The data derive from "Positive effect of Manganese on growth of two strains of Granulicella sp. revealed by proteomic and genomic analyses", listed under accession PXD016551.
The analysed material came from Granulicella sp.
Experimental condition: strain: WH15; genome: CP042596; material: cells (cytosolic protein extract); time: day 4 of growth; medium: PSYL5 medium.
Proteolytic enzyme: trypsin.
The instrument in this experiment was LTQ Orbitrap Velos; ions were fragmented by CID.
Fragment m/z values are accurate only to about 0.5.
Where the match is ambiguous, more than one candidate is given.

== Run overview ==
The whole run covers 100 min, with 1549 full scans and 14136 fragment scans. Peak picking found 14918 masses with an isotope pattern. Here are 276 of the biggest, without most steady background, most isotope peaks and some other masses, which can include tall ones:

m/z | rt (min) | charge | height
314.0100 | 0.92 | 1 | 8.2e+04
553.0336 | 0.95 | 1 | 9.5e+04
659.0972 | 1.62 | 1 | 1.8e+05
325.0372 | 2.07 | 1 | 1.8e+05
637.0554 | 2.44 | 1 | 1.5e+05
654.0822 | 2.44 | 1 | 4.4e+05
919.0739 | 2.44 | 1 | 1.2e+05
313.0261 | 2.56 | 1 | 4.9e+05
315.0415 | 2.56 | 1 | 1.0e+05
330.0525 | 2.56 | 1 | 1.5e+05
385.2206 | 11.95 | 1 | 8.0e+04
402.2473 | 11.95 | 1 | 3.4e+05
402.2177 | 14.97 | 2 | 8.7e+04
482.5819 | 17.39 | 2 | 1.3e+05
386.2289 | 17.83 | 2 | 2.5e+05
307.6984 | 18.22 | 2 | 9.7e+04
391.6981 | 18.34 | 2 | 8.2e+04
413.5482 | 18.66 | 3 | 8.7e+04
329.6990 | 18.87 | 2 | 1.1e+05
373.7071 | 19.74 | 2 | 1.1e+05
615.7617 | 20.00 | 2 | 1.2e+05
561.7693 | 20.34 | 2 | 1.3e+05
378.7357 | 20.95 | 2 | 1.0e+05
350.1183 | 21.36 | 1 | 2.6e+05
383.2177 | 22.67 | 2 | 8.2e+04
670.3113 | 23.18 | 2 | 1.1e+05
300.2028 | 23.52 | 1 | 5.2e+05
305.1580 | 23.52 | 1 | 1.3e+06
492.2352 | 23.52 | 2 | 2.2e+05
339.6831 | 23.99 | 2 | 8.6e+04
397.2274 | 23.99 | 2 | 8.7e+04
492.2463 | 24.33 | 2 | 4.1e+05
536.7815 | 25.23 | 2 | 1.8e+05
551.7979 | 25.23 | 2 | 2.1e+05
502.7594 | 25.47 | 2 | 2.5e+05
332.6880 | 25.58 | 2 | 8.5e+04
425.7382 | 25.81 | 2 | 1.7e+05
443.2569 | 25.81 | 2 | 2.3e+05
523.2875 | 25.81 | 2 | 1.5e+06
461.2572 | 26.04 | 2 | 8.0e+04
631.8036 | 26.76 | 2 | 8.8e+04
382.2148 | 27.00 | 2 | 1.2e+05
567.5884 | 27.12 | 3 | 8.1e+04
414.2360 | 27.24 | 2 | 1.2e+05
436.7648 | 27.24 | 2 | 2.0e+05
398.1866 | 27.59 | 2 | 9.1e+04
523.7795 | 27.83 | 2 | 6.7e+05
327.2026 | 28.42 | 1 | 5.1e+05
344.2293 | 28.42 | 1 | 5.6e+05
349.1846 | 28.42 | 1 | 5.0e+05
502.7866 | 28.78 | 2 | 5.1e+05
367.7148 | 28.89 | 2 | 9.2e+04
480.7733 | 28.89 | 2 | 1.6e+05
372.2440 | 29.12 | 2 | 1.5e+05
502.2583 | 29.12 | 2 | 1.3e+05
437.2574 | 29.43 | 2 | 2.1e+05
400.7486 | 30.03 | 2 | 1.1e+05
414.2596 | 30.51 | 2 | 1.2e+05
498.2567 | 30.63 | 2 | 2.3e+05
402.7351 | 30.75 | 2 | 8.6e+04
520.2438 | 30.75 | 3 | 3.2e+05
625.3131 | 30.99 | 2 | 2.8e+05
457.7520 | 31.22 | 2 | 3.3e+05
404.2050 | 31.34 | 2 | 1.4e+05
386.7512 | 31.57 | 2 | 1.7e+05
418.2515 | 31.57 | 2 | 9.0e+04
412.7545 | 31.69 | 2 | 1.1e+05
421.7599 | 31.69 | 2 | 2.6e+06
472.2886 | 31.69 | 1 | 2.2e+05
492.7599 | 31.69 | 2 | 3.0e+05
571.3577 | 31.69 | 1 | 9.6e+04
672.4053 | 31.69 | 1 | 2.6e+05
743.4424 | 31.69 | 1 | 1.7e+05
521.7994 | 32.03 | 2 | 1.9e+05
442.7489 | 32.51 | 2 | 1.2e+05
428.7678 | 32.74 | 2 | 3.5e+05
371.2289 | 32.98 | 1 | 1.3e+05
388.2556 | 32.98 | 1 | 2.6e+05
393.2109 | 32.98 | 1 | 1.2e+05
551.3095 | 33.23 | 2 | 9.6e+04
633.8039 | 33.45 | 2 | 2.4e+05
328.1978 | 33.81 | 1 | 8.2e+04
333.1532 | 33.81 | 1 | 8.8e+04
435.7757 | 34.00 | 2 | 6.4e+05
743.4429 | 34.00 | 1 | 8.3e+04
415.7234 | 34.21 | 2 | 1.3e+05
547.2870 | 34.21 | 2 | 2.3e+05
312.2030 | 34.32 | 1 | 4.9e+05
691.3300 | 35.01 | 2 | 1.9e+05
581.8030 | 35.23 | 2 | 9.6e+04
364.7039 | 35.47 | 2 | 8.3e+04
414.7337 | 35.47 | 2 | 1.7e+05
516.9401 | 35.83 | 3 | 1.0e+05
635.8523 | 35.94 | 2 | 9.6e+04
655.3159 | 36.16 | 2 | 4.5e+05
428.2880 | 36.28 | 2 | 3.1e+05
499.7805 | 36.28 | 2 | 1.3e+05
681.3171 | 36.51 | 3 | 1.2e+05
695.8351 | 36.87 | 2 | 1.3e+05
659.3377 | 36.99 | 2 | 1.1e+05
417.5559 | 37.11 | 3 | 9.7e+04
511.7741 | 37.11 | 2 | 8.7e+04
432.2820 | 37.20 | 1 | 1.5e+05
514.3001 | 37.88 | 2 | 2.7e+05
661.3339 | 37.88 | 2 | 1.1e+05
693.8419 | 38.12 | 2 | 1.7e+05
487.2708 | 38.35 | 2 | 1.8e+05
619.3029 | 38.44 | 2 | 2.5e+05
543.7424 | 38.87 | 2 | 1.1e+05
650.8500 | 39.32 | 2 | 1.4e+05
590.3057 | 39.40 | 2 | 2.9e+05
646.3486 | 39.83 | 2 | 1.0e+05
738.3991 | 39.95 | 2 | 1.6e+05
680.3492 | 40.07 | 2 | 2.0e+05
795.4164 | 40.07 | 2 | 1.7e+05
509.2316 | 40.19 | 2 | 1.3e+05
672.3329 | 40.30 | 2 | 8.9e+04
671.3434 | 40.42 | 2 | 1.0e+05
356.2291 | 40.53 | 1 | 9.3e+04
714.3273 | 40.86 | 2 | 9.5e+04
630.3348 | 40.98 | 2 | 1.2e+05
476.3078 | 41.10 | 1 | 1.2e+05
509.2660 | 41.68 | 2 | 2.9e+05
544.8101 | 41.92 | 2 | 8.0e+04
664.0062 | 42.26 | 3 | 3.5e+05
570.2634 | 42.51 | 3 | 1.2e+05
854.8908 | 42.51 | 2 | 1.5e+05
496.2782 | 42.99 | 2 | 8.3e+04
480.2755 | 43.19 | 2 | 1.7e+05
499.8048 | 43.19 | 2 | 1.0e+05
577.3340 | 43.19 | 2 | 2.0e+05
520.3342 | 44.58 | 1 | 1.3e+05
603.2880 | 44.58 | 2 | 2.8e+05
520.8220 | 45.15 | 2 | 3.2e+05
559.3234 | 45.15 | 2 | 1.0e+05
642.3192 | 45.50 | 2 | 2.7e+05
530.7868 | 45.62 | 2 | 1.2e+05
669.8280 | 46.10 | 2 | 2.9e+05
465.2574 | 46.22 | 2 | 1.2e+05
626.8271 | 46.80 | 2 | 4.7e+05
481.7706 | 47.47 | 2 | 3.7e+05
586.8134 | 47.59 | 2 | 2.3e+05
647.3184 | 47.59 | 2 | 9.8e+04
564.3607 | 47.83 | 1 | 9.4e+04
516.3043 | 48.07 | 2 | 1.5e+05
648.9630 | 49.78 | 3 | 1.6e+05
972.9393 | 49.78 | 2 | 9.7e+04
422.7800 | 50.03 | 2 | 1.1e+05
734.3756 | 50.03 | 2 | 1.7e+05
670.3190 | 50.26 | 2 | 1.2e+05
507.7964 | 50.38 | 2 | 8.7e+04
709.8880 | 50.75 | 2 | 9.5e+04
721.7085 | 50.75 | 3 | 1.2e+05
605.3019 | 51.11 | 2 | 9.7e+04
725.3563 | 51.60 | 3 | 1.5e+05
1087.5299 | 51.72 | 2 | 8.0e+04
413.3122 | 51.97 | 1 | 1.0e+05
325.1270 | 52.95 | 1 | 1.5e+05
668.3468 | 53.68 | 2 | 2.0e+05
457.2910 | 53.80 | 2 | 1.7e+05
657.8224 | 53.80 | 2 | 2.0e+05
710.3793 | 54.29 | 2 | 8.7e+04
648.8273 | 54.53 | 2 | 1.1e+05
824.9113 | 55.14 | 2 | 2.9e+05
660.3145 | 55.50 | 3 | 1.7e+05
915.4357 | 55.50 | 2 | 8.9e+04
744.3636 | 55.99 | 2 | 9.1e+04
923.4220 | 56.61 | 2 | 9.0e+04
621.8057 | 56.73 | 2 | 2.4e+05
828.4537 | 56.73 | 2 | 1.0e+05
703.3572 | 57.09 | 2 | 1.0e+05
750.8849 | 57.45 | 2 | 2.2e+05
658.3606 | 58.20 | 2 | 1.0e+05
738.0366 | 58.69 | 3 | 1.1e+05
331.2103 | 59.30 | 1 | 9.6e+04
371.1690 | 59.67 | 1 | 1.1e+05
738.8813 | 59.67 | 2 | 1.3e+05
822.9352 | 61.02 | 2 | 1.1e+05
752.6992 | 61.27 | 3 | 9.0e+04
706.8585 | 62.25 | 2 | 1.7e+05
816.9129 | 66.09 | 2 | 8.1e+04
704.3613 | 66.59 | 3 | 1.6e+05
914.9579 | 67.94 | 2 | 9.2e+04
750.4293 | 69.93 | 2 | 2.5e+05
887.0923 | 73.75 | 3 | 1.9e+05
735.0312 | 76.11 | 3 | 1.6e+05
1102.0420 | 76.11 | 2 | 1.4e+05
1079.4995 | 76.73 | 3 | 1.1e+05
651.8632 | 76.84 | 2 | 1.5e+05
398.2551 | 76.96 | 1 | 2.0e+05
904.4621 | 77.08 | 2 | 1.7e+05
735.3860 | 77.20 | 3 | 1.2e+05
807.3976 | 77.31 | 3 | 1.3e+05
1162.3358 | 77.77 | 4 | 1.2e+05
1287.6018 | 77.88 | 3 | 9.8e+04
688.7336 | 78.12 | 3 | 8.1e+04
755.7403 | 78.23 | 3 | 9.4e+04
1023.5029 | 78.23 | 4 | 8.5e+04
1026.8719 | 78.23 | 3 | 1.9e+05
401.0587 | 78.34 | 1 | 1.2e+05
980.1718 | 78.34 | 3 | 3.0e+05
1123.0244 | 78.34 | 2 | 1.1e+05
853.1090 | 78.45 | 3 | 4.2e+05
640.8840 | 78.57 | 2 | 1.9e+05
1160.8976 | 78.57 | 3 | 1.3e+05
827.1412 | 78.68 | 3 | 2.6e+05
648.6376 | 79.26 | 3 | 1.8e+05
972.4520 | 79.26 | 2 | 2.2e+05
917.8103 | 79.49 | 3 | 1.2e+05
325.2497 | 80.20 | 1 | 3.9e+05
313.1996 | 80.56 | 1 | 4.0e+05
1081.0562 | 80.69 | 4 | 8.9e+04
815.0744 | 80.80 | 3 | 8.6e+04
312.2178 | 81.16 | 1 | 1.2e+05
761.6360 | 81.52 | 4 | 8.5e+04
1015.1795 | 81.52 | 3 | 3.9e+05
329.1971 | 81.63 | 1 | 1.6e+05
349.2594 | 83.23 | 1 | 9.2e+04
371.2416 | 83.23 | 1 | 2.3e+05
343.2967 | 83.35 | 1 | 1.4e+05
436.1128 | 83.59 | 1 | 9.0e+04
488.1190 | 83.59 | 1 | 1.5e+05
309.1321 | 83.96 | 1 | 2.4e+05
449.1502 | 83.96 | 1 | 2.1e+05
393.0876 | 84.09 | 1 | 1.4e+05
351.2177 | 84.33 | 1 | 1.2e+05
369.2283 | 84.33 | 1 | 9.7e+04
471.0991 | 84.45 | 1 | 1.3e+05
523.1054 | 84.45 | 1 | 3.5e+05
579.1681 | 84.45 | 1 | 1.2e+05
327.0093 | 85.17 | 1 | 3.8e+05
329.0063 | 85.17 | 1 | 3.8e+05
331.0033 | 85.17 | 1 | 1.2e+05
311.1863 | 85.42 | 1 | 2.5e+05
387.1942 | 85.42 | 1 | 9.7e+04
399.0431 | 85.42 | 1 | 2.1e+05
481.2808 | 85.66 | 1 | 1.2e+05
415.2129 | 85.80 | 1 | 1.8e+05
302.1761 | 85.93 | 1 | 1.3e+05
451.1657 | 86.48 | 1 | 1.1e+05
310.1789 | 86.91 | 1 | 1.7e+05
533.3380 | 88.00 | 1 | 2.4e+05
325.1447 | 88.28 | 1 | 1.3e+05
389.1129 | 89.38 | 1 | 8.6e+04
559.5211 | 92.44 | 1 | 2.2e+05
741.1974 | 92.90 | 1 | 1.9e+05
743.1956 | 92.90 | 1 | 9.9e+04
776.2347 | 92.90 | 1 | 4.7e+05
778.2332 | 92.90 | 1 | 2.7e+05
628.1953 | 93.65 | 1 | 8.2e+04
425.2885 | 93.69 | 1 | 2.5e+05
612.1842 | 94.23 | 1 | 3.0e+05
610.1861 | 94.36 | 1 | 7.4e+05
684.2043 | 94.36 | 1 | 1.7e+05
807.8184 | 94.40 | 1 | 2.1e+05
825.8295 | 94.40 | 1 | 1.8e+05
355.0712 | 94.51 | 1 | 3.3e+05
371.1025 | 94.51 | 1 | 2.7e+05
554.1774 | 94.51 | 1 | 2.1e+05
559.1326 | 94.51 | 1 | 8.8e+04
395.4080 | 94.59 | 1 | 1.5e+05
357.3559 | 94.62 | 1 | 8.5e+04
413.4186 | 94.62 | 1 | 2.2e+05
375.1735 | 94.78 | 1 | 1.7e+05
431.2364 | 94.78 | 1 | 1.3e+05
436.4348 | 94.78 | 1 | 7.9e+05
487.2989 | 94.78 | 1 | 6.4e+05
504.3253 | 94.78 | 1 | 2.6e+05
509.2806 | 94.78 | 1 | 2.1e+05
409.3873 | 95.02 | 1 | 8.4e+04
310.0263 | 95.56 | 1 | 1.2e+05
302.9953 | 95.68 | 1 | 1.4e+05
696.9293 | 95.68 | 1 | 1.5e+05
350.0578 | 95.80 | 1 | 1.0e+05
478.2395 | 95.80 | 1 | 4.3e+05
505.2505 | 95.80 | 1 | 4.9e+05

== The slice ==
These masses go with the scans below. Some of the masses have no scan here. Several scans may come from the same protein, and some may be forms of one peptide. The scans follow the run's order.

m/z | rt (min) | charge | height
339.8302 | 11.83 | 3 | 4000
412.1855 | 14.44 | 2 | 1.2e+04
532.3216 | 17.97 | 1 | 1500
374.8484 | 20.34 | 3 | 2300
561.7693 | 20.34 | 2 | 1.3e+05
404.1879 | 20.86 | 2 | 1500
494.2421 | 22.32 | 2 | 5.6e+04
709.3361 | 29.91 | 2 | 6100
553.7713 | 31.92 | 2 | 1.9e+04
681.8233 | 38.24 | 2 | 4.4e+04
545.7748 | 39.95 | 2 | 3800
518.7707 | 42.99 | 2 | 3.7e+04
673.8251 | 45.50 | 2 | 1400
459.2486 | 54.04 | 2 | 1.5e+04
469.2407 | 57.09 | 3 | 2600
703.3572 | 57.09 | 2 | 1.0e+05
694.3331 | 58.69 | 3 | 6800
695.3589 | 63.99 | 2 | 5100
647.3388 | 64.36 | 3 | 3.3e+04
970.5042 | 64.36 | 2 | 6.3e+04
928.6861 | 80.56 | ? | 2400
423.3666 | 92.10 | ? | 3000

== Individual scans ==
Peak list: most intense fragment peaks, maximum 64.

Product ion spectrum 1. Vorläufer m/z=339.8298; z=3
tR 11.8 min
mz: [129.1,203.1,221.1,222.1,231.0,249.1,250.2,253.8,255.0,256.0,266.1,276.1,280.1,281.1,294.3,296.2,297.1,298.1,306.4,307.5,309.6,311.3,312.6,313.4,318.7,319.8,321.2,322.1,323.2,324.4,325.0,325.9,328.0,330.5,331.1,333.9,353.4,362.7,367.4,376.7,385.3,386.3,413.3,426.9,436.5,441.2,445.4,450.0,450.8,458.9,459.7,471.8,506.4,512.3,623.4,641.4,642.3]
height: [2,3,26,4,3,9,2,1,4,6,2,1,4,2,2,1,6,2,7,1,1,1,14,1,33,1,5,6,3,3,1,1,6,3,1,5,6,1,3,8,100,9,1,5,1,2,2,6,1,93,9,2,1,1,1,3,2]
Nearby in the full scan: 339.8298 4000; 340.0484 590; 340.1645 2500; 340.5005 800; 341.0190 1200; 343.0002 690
Suggested sequence: TFKEAM(ox)M(ox)K (99%)
Fragment ions: 385.3: y6++, 458.9: y7++, 221.1: a2 or y3++, 312.6: y5-H2O++ or y5-NH3++, 249.1: b2, 321.2: y5++, 641.4: y5, 129.1: y1-H2O

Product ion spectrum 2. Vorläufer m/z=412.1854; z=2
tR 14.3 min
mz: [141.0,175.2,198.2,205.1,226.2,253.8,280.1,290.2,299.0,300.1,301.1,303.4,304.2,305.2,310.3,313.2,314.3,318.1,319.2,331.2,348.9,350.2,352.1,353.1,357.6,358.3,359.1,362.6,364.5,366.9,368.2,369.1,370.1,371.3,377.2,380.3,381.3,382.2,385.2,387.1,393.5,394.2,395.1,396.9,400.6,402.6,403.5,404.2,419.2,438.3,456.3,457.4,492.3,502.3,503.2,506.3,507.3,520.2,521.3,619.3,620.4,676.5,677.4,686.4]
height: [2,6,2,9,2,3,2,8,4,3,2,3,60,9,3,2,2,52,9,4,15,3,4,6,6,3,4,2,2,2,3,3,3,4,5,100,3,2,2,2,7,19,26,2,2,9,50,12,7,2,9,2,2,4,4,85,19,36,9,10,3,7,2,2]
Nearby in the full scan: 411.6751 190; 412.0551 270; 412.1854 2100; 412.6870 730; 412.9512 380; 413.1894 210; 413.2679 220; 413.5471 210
Suggested sequence: M(ox)GISDER (99%)
Fragment ions: 506.3: y4, 304.2: y2, 318.1: b3, 403.5: p-H2O++, 520.2: b5, 507.3: y4 13C, 619.3: y5, 205.1: b2, 521.3: b5 13C, 290.2: a3, 419.2: y3, 175.2: y1, 620.4: y5 13C, 387.1: b4-H2O

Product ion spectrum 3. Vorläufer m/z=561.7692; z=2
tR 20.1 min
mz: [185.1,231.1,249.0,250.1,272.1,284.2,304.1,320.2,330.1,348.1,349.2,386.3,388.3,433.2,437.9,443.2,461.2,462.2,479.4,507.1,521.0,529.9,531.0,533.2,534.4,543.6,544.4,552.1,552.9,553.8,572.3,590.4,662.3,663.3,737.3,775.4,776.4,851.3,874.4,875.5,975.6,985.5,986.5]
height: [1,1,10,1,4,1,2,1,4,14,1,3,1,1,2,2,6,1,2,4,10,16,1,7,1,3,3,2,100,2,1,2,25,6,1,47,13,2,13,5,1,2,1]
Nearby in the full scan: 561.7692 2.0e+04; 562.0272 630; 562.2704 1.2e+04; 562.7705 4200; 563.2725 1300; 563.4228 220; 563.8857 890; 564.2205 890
Suggested sequence: M(ox)TVIEM(ox)NPR (99%)
Fragment ions: 552.9: p-H2O++, 775.4: y6, 662.3: y5, 348.1: b3, 874.4: y7, 776.4: y6 13C, 249.0: b2, 533.2: y4, 663.3: y5 13C, 461.2: b4, 875.5: y7 13C, 272.1: y2, 330.1: b3-H2O, 386.3: y3, 443.2: b4-H2O, 437.9: y7++, 851.3: b7, 737.3: b6, 534.4: y4 13C, 462.2: b4 13C

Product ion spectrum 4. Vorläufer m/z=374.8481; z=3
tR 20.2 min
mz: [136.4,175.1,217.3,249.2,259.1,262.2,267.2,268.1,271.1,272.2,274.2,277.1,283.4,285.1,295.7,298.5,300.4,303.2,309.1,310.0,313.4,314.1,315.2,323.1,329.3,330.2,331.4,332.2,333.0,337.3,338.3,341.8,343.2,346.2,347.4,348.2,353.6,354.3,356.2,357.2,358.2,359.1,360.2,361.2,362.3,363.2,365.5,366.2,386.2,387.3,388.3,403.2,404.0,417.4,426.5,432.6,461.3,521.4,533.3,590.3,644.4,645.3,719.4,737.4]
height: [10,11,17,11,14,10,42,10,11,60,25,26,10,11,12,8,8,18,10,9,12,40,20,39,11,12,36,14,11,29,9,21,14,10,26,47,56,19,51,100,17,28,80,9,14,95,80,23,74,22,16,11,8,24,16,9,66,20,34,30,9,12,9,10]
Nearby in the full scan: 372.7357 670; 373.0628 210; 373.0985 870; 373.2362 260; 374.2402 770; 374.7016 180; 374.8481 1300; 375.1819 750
Same neutral mass as scan 3, at another charge and at about the same time. Shared peaks include scan 3's b3, b4, y2, y3 and y4.
Suggested sequence: M(ox)TVIEM(ox)NPR (99%)
Fragment ions: 360.2: b6-H2O++, 386.2: y3, 461.3: b4, 272.2: y2, 348.2: b3, 267.2: y4++, 533.3: y4, 590.3: b5, 387.3: y3 13C, 426.5: b7++, 330.2: b3-H2O, 295.7: b5++, 175.1: y1

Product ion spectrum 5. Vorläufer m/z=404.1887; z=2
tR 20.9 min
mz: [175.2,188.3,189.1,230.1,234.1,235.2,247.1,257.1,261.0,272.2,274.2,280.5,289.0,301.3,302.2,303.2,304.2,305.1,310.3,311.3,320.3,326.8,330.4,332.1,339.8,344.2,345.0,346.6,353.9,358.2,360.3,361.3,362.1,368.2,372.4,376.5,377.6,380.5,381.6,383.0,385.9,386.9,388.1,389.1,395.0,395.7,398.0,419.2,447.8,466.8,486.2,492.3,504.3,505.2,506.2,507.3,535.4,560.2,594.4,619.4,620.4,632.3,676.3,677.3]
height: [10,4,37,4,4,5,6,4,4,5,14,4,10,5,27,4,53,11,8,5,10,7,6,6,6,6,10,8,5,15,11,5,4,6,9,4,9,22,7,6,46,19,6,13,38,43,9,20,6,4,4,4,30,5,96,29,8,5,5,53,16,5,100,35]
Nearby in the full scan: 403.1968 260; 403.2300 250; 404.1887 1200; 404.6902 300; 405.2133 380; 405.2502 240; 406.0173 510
Compared with scan 2, this peptide measures about 15.99 Da lighter. The peaks in common include scan 2's y1, y2, y3, y4 and y5. Shifted by that mass: that scan's b2 to 189.1, b3 to 302.2, b5 to 504.3.
Suggested sequence: MGISDER (99%)
Fragment ions: 676.3: y6, 506.2: y4, 619.4: y5, 304.2: y2, 395.7: p-H2O++, 189.1: b2, 677.3: y6 13C, 504.3: b5, 507.3: y4 13C, 302.2: b3, 419.2: y3, 620.4: y5 13C, 274.2: a3, 389.1: b4, 175.2: y1, 310.3: y5++, 505.2: b5 13C, 486.2: b5-H2O

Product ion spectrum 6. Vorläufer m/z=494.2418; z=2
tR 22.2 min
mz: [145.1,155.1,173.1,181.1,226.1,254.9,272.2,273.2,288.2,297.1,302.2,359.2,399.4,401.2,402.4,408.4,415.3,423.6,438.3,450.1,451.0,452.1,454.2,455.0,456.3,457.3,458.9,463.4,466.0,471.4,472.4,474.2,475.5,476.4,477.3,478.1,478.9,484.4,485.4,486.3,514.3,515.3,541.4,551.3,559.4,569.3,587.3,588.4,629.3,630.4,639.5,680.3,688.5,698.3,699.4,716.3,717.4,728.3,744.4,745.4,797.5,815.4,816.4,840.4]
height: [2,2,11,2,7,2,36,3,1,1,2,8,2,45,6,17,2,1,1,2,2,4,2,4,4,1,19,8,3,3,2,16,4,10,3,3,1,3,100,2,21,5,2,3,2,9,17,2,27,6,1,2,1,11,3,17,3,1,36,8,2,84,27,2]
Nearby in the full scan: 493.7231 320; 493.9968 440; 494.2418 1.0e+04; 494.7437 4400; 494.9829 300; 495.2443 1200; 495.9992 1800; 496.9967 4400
Suggested sequence: ATADDIEPR (99%)
Fragment ions: 485.4: p-H2O++, 815.4: y7, 401.2: y3, 272.2: y2, 744.4: y6, 629.3: y5, 816.4: y7 13C, 514.3: y4, 458.9: y8++, 408.4: y7++, 716.3: b7, 587.3: b6, 474.2: b5, 173.1: b2, 698.3: b7-H2O, 569.3: b6-H2O, 745.4: y6 13C, 359.2: b4, 226.1: b3-H2O, 630.4: y5 13C, 402.4: y3 13C, 515.3: y4 13C, 456.3: b5-H2O, 717.4: b7 13C, 699.4: b7-H2O 13C, 145.1: a2, 588.4: b6 13C, 457.3: b5-H2O 13C

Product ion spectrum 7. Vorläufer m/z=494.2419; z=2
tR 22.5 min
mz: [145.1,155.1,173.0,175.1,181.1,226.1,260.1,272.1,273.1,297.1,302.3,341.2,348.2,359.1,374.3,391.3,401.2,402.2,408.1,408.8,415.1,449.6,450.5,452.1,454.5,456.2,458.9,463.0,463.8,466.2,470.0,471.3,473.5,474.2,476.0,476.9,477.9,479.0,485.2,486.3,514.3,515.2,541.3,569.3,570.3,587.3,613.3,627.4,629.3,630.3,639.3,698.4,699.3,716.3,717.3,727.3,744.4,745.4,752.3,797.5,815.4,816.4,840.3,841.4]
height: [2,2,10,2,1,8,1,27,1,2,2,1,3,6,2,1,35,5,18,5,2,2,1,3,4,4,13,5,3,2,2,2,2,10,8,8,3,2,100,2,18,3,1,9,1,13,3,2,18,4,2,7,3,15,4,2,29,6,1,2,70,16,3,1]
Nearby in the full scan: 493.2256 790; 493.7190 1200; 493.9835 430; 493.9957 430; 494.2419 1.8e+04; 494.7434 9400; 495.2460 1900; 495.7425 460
The same precursor as scan 6 and at about the same time. Shared peaks include scan 6's y2, y3, y4, y5, y6, y7, y7++ and y8++.
Suggested sequence: ATADDIEPR (99%)
Fragment ions: 485.2: p-H2O++, 815.4: y7, 401.2: y3, 744.4: y6, 272.1: y2, 514.3: y4, 629.3: y5, 408.1: y7++, 816.4: y7 13C, 716.3: b7, 458.9: y8++, 587.3: b6, 474.2: b5, 173.0: b2, 569.3: b6-H2O, 226.1: b3-H2O, 698.4: b7-H2O, 359.1: b4, 745.4: y6 13C, 402.2: y3 13C, 630.3: y5 13C, 456.2: b5-H2O, 717.3: b7 13C, 515.2: y4 13C, 699.3: b7-H2O 13C, 155.1: b2-H2O, 145.1: a2, 175.1: y1, 570.3: b6-H2O 13C

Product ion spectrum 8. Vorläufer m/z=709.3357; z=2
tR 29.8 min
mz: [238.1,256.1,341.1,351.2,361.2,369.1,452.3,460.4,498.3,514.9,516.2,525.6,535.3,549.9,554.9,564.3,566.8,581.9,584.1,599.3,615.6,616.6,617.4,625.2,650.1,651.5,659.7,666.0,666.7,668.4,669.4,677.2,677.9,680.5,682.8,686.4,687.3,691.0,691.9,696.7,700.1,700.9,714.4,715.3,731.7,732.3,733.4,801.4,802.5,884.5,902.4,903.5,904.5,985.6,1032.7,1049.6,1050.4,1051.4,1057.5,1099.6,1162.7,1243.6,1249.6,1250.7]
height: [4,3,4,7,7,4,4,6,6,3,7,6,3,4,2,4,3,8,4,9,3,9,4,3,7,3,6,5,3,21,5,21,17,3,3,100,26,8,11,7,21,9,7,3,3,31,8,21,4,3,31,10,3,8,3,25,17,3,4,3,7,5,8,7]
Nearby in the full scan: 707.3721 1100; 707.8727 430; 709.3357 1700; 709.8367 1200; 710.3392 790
Suggested sequence: PASIM(ox)TDPEVADR (99%)
Fragment ions: 686.4: y6, 732.3: b7, 902.4: y8, 687.3: y6 13C, 1049.6: y9, 801.4: y7, 700.1: p-H2O++, 668.4: y6-H2O, 1050.4: y9 13C, 903.5: y8 13C, 599.3: b6-H2O, 1249.6: y11, 581.9: y10++, 733.4: b7 13C, 351.2: b4-H2O, 1162.7: y10, 714.4: b7-H2O, 361.2: y3, 1250.7: y11 13C, 460.4: y4, 498.3: b5-H2O, 1243.6: b12, 238.1: b3-H2O, 369.1: b4, 802.5: y7 13C, 1057.5: b10, 715.3: b7-H2O 13C, 884.5: y8-H2O, 256.1: b3

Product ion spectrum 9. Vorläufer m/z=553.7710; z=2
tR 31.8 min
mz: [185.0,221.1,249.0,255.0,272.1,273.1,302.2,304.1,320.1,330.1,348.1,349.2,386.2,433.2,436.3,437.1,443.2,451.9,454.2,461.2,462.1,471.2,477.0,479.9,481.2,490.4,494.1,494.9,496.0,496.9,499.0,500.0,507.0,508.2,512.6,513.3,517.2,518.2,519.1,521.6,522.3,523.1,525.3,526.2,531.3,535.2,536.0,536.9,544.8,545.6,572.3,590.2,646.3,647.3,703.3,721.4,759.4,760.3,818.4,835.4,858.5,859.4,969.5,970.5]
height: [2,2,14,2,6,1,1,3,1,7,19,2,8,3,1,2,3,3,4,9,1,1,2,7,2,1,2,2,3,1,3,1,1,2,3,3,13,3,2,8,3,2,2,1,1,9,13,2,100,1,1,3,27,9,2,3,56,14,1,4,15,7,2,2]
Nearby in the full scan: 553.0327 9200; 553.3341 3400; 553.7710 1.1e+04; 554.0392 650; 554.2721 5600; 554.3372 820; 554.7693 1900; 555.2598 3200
Relative to scan 4, the neutral mass is about 16.00 Da lighter. Shared peaks include that scan's b3, b4, b5, y2 and y3. Shifted by that mass: scan 4's y4 to 517.2.
Suggested sequence: M(ox)TVIEMNPR (99%)
Fragment ions: 544.8: p-H2O++, 759.4: y6, 646.3: y5, 348.1: b3, 858.5: y7, 760.3: y6 13C, 249.0: b2, 517.2: y4, 647.3: y5 13C, 461.2: b4, 386.2: y3, 859.4: y7 13C, 330.1: b3-H2O, 272.1: y2, 835.4: b7, 721.4: b6, 590.2: b5, 443.2: b4-H2O, 433.2: a4, 518.2: y4 13C, 462.1: b4 13C

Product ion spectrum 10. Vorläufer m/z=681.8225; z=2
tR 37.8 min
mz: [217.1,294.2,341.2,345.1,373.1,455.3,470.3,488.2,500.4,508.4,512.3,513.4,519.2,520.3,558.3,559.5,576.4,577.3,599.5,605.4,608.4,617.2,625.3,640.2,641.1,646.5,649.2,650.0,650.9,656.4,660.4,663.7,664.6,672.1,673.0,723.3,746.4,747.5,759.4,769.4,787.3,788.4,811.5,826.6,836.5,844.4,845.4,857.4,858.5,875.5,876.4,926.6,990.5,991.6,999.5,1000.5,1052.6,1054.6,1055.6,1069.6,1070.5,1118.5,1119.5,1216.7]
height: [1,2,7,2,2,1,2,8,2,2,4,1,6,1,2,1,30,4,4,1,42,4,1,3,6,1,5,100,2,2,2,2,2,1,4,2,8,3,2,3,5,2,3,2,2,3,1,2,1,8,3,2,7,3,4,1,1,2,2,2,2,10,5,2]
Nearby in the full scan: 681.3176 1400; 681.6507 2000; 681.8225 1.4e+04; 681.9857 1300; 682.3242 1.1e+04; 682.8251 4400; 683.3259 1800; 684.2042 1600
Suggested sequence: FPGADEGLGPQM(ox)K (99%)
Fragment ions: 608.4: y12++, 576.4: y5, 1118.5: y11, 488.2: b5, 875.5: y8, 746.4: y7, 990.5: y9, 519.2: y4, 787.3: b8, 1119.5: y11 13C, 673.0: p-H2O++, 577.3: y5 13C, 617.2: b6, 747.5: y7 13C, 991.6: y9 13C, 769.4: b8-H2O, 844.4: b9, 876.4: y8 13C, 788.4: b8 13C, 373.1: b4, 1069.6: b11, 1070.5: b11 13C, 520.3: y4 13C, 845.4: b9 13C

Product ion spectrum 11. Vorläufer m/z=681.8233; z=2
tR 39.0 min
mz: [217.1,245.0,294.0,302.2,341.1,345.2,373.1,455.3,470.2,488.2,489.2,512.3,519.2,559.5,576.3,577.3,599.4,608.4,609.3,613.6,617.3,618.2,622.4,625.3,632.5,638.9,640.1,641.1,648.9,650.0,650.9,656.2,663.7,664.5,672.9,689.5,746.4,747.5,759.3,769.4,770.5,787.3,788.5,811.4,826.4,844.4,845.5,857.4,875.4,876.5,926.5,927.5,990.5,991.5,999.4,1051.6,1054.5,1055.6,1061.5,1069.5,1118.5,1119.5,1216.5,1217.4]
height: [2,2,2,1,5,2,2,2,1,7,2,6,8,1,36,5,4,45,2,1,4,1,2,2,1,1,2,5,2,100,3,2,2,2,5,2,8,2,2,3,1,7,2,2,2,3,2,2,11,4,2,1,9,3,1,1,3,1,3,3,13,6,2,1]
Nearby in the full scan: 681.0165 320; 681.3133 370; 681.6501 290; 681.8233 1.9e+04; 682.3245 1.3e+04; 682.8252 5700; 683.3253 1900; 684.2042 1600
The same precursor as scan 10. Shared peaks include that scan's b11, y4, y5, y7, y8, y9, y11 and y12++.
Suggested sequence: FPGADEGLGPQM(ox)K (99%)
Fragment ions: 608.4: y12++, 576.3: y5, 1118.5: y11, 875.4: y8, 990.5: y9, 746.4: y7, 519.2: y4, 488.2: b5, 787.3: b8, 1119.5: y11 13C, 672.9: p-H2O++, 577.3: y5 13C, 617.3: b6, 876.5: y8 13C, 1061.5: y10, 769.4: b8-H2O, 844.4: b9, 1069.5: b11, 991.5: y9 13C, 747.5: y7 13C, 759.3: a8, 1216.5: b12, 294.0: y2, 826.4: b9-H2O, 845.5: b9 13C, 788.5: b8 13C, 489.2: b5 13C, 1217.4: b12 13C, 618.2: b6 13C, 770.5: b8-H2O 13C

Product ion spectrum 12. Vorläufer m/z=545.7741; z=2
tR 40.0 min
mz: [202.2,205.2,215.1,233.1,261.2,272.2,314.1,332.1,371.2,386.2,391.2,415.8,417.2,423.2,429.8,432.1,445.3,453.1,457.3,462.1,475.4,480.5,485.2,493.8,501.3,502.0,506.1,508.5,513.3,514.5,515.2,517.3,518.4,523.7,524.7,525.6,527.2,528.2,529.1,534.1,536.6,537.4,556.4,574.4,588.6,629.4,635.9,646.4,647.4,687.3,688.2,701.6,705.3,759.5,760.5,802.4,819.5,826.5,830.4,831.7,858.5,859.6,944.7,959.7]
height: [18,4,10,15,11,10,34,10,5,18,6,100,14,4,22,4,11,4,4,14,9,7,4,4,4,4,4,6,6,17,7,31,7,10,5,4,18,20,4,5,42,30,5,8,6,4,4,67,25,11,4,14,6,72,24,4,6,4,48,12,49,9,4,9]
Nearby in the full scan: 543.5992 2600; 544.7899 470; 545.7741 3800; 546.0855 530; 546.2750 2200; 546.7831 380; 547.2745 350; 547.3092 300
Compared with scan 9, the neutral mass is about 15.99 Da lighter. Shared peaks include scan 9's y2, y3, y4, y5, y6 and y7. Moved by the same mass: that scan's b2 to 233.1, b3 to 332.1, b4 to 445.3, b5 to 574.4, b6 to 705.3.
Suggested sequence: MTVIEMNPR (99%)
Fragment ions: 759.5: y6, 646.4: y5, 858.5: y7, 536.6: p-H2O++, 314.1: b3-H2O, 517.3: y4, 647.4: y5 13C, 760.5: y6 13C, 429.8: y7++, 386.2: y3, 233.1: b2, 445.3: b4, 332.1: b3, 215.1: b2-H2O, 272.2: y2, 859.6: y7 13C, 574.4: b5, 518.4: y4 13C, 480.5: y8++, 819.5: b7, 705.3: b6, 556.4: b5-H2O, 205.2: a2, 802.4: b7-NH3

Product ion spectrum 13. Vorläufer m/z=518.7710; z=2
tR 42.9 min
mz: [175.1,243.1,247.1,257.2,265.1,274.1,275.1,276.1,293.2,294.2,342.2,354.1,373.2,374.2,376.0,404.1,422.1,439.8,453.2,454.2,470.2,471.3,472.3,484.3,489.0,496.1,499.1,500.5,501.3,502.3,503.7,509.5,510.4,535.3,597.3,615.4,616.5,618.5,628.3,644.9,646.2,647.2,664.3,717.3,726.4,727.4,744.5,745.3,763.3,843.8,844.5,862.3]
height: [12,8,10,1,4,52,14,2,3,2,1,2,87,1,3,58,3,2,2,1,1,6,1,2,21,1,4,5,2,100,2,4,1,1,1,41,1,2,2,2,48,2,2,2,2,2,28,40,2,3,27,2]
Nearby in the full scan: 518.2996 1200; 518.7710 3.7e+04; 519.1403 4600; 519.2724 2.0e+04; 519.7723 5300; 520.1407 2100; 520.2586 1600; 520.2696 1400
Suggested sequence: EYELEVVR (99%)
Fragment ions: 502.3: y4, 373.2: y3, 404.1: b3-H2O, 274.1: y2, 646.2: b5-H2O, 615.4: y5, 745.3: b6-H2O, 744.5: y6, 844.5: b7-H2O, 175.1: y1, 265.1: a2, 422.1: b3, 293.2: b2, 664.3: b5, 726.4: y6-H2O, 484.3: y4-H2O, 647.2: b5-H2O 13C, 374.2: y3 13C, 616.5: y5 13C

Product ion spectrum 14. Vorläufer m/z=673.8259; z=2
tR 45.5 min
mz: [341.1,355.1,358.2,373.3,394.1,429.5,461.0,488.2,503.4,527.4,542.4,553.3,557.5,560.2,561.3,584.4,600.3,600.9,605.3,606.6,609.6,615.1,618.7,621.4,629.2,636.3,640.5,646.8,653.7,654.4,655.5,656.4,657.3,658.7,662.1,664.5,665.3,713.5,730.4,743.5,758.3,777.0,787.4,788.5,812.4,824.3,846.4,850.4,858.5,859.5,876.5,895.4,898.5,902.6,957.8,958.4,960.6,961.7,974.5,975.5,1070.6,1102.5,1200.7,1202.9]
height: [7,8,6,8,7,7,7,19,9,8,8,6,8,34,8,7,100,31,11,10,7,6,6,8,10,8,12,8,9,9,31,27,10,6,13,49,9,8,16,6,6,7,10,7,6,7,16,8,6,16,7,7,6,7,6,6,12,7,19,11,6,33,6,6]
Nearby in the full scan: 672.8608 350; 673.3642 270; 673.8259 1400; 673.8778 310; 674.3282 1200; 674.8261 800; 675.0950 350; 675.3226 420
Compared with scan 10, this peptide measures about 15.99 Da lighter. The peaks in common include scan 10's b4, b5 and b8. Shifted by that mass: scan 10's y4 to 503.4, y5 to 560.2, y7 to 730.4, y8 to 859.5, y9 to 974.5.
Suggested sequence: FPGADEGLGPQMK (99%)
Fragment ions: 600.3: y12++, 664.5: p-H2O++, 560.2: y5, 1102.5: y11, 488.2: b5, 974.5: y9, 859.5: y8, 730.4: y7, 975.5: y9 13C, 787.4: b8, 503.4: y4, 542.4: y5-H2O, 561.3: y5 13C, 713.5: y7-NH3, 373.3: b4, 355.1: b4-H2O, 788.5: b8 13C, 1200.7: b12

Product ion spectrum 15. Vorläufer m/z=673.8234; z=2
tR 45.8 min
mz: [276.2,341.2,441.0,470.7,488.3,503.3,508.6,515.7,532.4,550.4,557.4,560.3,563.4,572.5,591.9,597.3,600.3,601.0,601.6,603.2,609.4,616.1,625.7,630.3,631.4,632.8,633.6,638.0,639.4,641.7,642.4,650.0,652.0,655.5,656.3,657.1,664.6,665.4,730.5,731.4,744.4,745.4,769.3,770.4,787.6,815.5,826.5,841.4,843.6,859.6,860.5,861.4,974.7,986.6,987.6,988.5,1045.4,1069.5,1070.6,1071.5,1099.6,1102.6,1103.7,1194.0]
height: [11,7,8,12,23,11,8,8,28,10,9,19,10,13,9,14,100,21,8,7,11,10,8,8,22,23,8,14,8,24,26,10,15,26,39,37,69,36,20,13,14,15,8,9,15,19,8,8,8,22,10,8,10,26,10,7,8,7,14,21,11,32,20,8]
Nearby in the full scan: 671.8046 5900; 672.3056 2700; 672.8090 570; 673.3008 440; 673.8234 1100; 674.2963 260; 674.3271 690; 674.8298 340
The same precursor as scan 14 and at about the same time. The peaks in common include that scan's b5, y4, y5, y7, y8, y9, y11 and y12++.
Suggested sequence: FPGADEGLGPQMK (99%)
Fragment ions: 600.3: y12++, 664.6: p-H2O++, 656.3: b7-H2O, 1102.6: y11, 488.3: b5, 859.6: y8, 730.5: y7, 1103.7: y11 13C, 560.3: y5, 503.3: y4, 974.7: y9, 860.5: y8 13C, 826.5: b9-H2O, 1045.4: y10, 769.3: b8-H2O, 1069.5: b11

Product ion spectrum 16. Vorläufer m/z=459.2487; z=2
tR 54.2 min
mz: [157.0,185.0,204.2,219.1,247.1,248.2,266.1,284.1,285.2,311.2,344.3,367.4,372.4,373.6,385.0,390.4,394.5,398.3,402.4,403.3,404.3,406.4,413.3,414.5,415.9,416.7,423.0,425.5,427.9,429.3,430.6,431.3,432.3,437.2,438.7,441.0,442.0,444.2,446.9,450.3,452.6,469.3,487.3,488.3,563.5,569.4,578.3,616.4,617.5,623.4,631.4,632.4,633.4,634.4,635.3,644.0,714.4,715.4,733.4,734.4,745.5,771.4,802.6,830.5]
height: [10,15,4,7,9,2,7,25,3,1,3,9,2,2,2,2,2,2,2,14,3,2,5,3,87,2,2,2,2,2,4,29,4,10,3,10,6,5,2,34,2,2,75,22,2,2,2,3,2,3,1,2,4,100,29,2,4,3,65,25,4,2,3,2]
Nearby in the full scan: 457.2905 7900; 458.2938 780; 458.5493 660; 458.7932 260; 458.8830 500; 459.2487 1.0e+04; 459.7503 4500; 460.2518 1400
Suggested sequence: SPVFPWGK (99%)
Fragment ions: 634.4: y5, 415.9: y7++, 487.3: y4, 733.4: y6, 450.3: p-H2O++, 431.3: b4, 635.3: y5 13C, 734.4: y6 13C, 284.1: b3, 488.3: y4 13C, 185.0: b2, 403.3: a4, 157.0: a2, 367.4: y6++, 266.1: b3-H2O, 413.3: b4-H2O, 432.3: b4 13C, 714.4: b6, 204.2: y2, 830.5: y7, 390.4: y3, 771.4: b7

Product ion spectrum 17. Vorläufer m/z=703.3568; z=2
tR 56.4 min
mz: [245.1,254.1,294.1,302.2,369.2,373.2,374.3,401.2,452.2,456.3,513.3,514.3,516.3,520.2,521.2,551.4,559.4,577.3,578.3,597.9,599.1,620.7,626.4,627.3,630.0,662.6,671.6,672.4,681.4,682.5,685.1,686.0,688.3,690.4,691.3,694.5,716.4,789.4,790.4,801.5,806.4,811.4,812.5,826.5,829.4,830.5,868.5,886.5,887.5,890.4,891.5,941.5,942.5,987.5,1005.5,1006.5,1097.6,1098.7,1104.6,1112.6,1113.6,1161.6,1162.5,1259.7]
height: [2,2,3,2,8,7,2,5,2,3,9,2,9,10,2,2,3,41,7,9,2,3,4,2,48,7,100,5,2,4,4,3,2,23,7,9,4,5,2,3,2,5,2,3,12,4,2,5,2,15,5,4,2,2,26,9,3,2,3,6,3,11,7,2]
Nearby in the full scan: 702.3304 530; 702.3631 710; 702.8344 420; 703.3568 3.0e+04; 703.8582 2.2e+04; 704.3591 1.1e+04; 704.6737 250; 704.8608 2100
Suggested sequence: FPGVDTVLGPEM(ox)K (99%)
Fragment ions: 630.0: y12++, 577.3: y5, 1005.5: y9, 690.4: y6, 890.4: y8, 829.4: b8, 1161.6: y11, 520.2: y4, 1006.5: y9 13C, 516.3: b5, 694.5: p-H2O++, 691.3: y6 13C, 578.3: y5 13C, 1162.5: y11 13C, 373.2: a4, 1112.6: b11, 891.5: y8 13C, 886.5: b9, 789.4: y7, 401.2: b4, 811.4: b8-H2O, 830.5: b8 13C, 716.4: b7, 801.5: a8, 294.1: y2, 1104.6: y10, 1113.6: b11 13C, 688.3: a7, 868.5: b9-H2O, 790.4: y7 13C, 812.5: b8-H2O 13C, 302.2: b3, 1259.7: b12, 245.1: b2, 887.5: b9 13C, 987.5: y9-H2O, 521.2: y4 13C

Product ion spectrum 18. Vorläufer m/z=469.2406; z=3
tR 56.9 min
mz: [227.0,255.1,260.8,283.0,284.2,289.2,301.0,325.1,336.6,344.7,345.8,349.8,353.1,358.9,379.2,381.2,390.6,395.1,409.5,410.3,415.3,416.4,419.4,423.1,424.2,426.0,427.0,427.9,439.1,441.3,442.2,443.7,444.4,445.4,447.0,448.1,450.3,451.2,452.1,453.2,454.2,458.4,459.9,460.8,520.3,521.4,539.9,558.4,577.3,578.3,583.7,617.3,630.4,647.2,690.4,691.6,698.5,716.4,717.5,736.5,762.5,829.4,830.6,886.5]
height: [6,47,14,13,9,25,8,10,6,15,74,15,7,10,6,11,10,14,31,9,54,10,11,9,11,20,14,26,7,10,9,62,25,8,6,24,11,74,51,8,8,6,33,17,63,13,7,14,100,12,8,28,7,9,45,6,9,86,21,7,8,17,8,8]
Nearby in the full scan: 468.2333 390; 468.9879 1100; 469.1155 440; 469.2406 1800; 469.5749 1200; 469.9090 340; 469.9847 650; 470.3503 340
The same neutral mass as scan 17, at another charge. Shared peaks include that scan's b7, b8, b9, y4, y5 and y6.
Suggested sequence: FPGVDTVLGPEM(ox)K (99%)
Fragment ions: 577.3: y5, 716.4: b7, 345.8: y6++, 520.3: y4, 443.7: b9++, 415.3: b8++, 690.4: y6, 617.3: b6, 289.2: y5++, 717.5: b7 13C, 829.4: b8, 349.8: b7-H2O++, 260.8: y4++, 521.4: y4 13C, 578.3: y5 13C, 358.9: b7++, 423.1: y3, 830.6: b8 13C, 886.5: b9, 336.6: y6-H2O++

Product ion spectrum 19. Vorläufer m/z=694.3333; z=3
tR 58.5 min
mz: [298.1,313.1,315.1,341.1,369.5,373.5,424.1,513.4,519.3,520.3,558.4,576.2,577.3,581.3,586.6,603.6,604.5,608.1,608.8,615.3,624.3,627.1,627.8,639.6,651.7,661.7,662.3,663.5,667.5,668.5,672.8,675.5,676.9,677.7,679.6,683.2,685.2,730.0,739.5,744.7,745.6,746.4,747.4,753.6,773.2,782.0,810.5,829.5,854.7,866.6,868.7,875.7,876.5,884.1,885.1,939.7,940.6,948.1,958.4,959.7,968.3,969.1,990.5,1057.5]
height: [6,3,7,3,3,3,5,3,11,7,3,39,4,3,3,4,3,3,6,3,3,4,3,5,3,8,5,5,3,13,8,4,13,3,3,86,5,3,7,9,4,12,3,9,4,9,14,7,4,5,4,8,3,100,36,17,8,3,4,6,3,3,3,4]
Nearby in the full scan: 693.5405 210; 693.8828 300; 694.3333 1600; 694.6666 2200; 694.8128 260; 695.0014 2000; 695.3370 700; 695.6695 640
Relative to scan 11, the neutral mass is about 718.35 Da heavier. Shared peaks include scan 11's y4, y5, y7 and y9.
Suggested sequence: WQFEKFPGADEGLGPQM(ox)K (99%)
Fragment ions: 884.1: y16++, 576.2: y5, 810.5: y15++, 668.5: b11++, 746.4: y7, 519.3: y4, 782.0: b14++, 753.6: b13++, 672.8: y13-H2O++, 315.1: b2, 866.6: b6, 577.3: y5 13C, 747.4: y7 13C, 990.5: y9, 948.1: y17++

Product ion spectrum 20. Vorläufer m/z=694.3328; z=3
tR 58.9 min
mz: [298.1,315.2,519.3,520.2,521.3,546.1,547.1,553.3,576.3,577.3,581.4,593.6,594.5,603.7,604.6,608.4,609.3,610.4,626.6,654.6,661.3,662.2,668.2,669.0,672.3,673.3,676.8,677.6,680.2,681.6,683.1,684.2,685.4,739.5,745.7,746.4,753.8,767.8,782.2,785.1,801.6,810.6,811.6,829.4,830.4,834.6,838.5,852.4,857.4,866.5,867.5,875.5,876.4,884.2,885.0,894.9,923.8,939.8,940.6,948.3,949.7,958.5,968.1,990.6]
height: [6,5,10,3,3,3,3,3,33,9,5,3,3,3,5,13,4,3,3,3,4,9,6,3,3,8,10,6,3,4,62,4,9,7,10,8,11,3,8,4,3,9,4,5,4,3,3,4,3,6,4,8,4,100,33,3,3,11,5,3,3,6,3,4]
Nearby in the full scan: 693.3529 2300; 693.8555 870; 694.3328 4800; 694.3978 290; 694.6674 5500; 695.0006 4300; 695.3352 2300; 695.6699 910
The same precursor as scan 19 and at about the same time. The peaks in common include scan 19's b13++, b14++, y4, y5, y7, y9, y15++ and y16++.
Suggested sequence: WQFEKFPGADEGLGPQM(ox)K (99%)
Fragment ions: 884.2: y16++, 576.3: y5, 608.4: y12++, 753.8: b13++, 519.3: y4, 745.7: y14++, 810.6: y15++, 577.3: y5 13C, 746.4: y7, 782.2: b14++, 875.5: y8, 866.5: b6, 315.2: b2, 876.4: y8 13C, 867.5: b6 13C, 990.6: y9, 520.2: y4 13C, 968.1: b17++

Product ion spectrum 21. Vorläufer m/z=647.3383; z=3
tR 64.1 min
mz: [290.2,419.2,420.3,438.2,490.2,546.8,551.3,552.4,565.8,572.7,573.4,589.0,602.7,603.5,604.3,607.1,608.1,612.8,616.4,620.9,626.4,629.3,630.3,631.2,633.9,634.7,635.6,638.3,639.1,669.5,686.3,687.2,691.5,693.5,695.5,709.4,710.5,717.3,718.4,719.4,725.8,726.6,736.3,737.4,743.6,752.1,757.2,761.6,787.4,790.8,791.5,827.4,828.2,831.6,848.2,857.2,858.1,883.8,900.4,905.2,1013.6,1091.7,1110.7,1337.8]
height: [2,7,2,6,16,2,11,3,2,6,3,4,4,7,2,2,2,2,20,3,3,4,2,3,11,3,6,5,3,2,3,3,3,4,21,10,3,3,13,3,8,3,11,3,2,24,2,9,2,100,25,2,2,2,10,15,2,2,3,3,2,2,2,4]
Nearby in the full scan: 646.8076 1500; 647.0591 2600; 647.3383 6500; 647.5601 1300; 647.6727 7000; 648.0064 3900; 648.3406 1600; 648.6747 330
Suggested sequence: AGVPIIGTSPESIDLAEDR (99%)
Fragment ions: 752.1: y14++, 695.5: y13++, 616.4: y11++, 490.2: y4, 857.2: y16++, 718.4: y6, 551.3: b6, 848.2: y16-H2O++, 709.4: b8, 761.6: b16++, 725.8: b15++, 419.2: y3, 438.2: b5, 572.7: y10++, 1337.8: b14, 552.4: b6 13C, 710.5: b8 13C, 719.4: y6 13C, 900.4: y8-H2O, 686.3: y13-H2O++, 691.5: b8-H2O, 1091.7: b12-H2O, 290.2: y2

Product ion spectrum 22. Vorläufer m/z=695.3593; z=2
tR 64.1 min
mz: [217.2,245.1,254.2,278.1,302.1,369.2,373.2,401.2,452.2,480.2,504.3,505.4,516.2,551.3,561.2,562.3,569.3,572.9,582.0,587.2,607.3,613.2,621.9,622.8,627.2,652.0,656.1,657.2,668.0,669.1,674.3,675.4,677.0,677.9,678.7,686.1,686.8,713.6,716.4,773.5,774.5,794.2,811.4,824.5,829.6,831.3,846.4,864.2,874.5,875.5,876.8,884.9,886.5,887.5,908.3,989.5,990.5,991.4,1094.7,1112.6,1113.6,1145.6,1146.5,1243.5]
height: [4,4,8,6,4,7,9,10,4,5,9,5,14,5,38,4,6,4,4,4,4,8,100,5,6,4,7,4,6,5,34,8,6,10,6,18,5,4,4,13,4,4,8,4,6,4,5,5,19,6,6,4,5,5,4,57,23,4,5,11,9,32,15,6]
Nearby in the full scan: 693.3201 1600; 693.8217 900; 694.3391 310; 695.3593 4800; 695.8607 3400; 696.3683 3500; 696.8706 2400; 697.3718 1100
Relative to scan 17, this peptide measures about 16.00 Da lighter. Shared peaks include scan 17's b2, b3, b4, b5, b7, b8, b9 and b11. Shifted by that mass: that scan's b12 to 1243.5, y2 to 278.1, y4 to 504.3, y5 to 561.2, y6 to 674.3.
Suggested sequence: FPGVDTVLGPEMK (99%)
Fragment ions: 621.9: y12++, 989.5: y9, 561.2: y5, 674.3: y6, 1145.6: y11, 990.5: y9 13C, 874.5: y8, 1146.5: y11 13C, 516.2: b5, 773.5: y7, 1112.6: b11, 401.2: b4, 1113.6: b11 13C, 373.2: a4, 504.3: y4, 811.4: b8-H2O, 675.4: y6 13C, 278.1: y2, 1243.5: b12, 829.6: b8, 875.5: y8 13C, 886.5: b9, 562.3: y5 13C, 302.1: b3, 774.5: y7 13C, 716.4: b7, 245.1: b2, 217.2: a2

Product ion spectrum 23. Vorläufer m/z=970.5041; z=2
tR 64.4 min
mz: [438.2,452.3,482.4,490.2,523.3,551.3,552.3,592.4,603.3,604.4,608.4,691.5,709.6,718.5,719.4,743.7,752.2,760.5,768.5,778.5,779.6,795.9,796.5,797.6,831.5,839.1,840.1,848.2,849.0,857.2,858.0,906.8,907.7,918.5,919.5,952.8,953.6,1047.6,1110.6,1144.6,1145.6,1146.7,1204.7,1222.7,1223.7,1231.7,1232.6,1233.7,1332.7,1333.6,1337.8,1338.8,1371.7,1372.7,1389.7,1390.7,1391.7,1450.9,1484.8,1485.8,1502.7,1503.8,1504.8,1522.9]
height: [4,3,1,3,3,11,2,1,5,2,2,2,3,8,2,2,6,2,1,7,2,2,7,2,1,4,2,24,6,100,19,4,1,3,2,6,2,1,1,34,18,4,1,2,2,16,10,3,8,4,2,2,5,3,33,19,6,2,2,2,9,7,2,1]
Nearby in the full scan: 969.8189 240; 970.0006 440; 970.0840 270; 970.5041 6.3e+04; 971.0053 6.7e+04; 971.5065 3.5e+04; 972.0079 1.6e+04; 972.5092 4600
Same neutral mass as scan 21, in a different charge state and at about the same time. Shared peaks include scan 21's b5, b6, b8, y4, y6, y14++ and y16++.
Suggested sequence: AGVPIIGTSPESIDLAEDR (99%)
Fragment ions: 857.2: y16++, 1144.6: y10, 1389.7: y13, 848.2: y16-H2O++, 1390.7: y13 13C, 1145.6: y10 13C, 1231.7: y11, 551.3: b6, 1232.6: y11 13C, 1502.7: y14, 1332.7: y12, 718.5: y6, 796.5: b9, 778.5: b9-H2O, 752.2: y14++, 1371.7: y13-H2O, 603.3: y5, 1333.6: y12 13C, 906.8: y17++, 438.2: b5, 523.3: a6, 490.2: y4, 918.5: y8, 709.6: b8, 552.3: b6 13C, 604.4: y5 13C, 797.6: b9 13C, 1222.7: b13, 779.6: b9-H2O 13C, 919.5: y8 13C, 1450.9: b15, 719.4: y6 13C, 831.5: y7

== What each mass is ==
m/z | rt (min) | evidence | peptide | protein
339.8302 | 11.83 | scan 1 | TFKEAM(ox)M(ox)K | carB
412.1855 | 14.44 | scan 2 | M(ox)GISDER | carB
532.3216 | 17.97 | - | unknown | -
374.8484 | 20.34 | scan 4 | M(ox)TVIEM(ox)NPR | carB
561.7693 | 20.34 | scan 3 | M(ox)TVIEM(ox)NPR | carB
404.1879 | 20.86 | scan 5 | MGISDER | carB
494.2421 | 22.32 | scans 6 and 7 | ATADDIEPR | carB
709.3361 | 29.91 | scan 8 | PASIM(ox)TDPEVADR | carB
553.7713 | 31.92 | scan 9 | M(ox)TVIEMNPR | carB
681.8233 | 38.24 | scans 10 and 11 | FPGADEGLGPQM(ox)K | carB
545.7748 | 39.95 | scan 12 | MTVIEMNPR | carB
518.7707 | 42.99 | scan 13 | EYELEVVR | carB
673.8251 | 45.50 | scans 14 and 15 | FPGADEGLGPQMK | carB
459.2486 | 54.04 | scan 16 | SPVFPWGK | carB
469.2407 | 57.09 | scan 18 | FPGVDTVLGPEM(ox)K | carB
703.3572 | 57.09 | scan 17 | FPGVDTVLGPEM(ox)K | carB
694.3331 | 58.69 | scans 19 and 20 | WQFEKFPGADEGLGPQM(ox)K | carB
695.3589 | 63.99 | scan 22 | FPGVDTVLGPEMK | carB
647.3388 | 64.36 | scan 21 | AGVPIIGTSPESIDLAEDR | carB
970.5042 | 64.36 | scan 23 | AGVPIIGTSPESIDLAEDR | carB
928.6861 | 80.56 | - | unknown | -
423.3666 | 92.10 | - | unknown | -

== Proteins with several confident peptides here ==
- Scans 1, 2, 3, 4, 5, 6, 7, 8, 9, 10, 11, 12, 13, 14, 15, 16, 17, 18, 19, 20, 21, 22 and 23: 11 peptides of Carbamoyl phosphate synthase large chain (carB, A0A7W7ZDL1, Granulicella aggregans). These scans cover residues 51-63, 225-232, 305-313, 371-388, 399-406, 417-425, 498-504, 667-685 and 908-928 of its 1097 residues.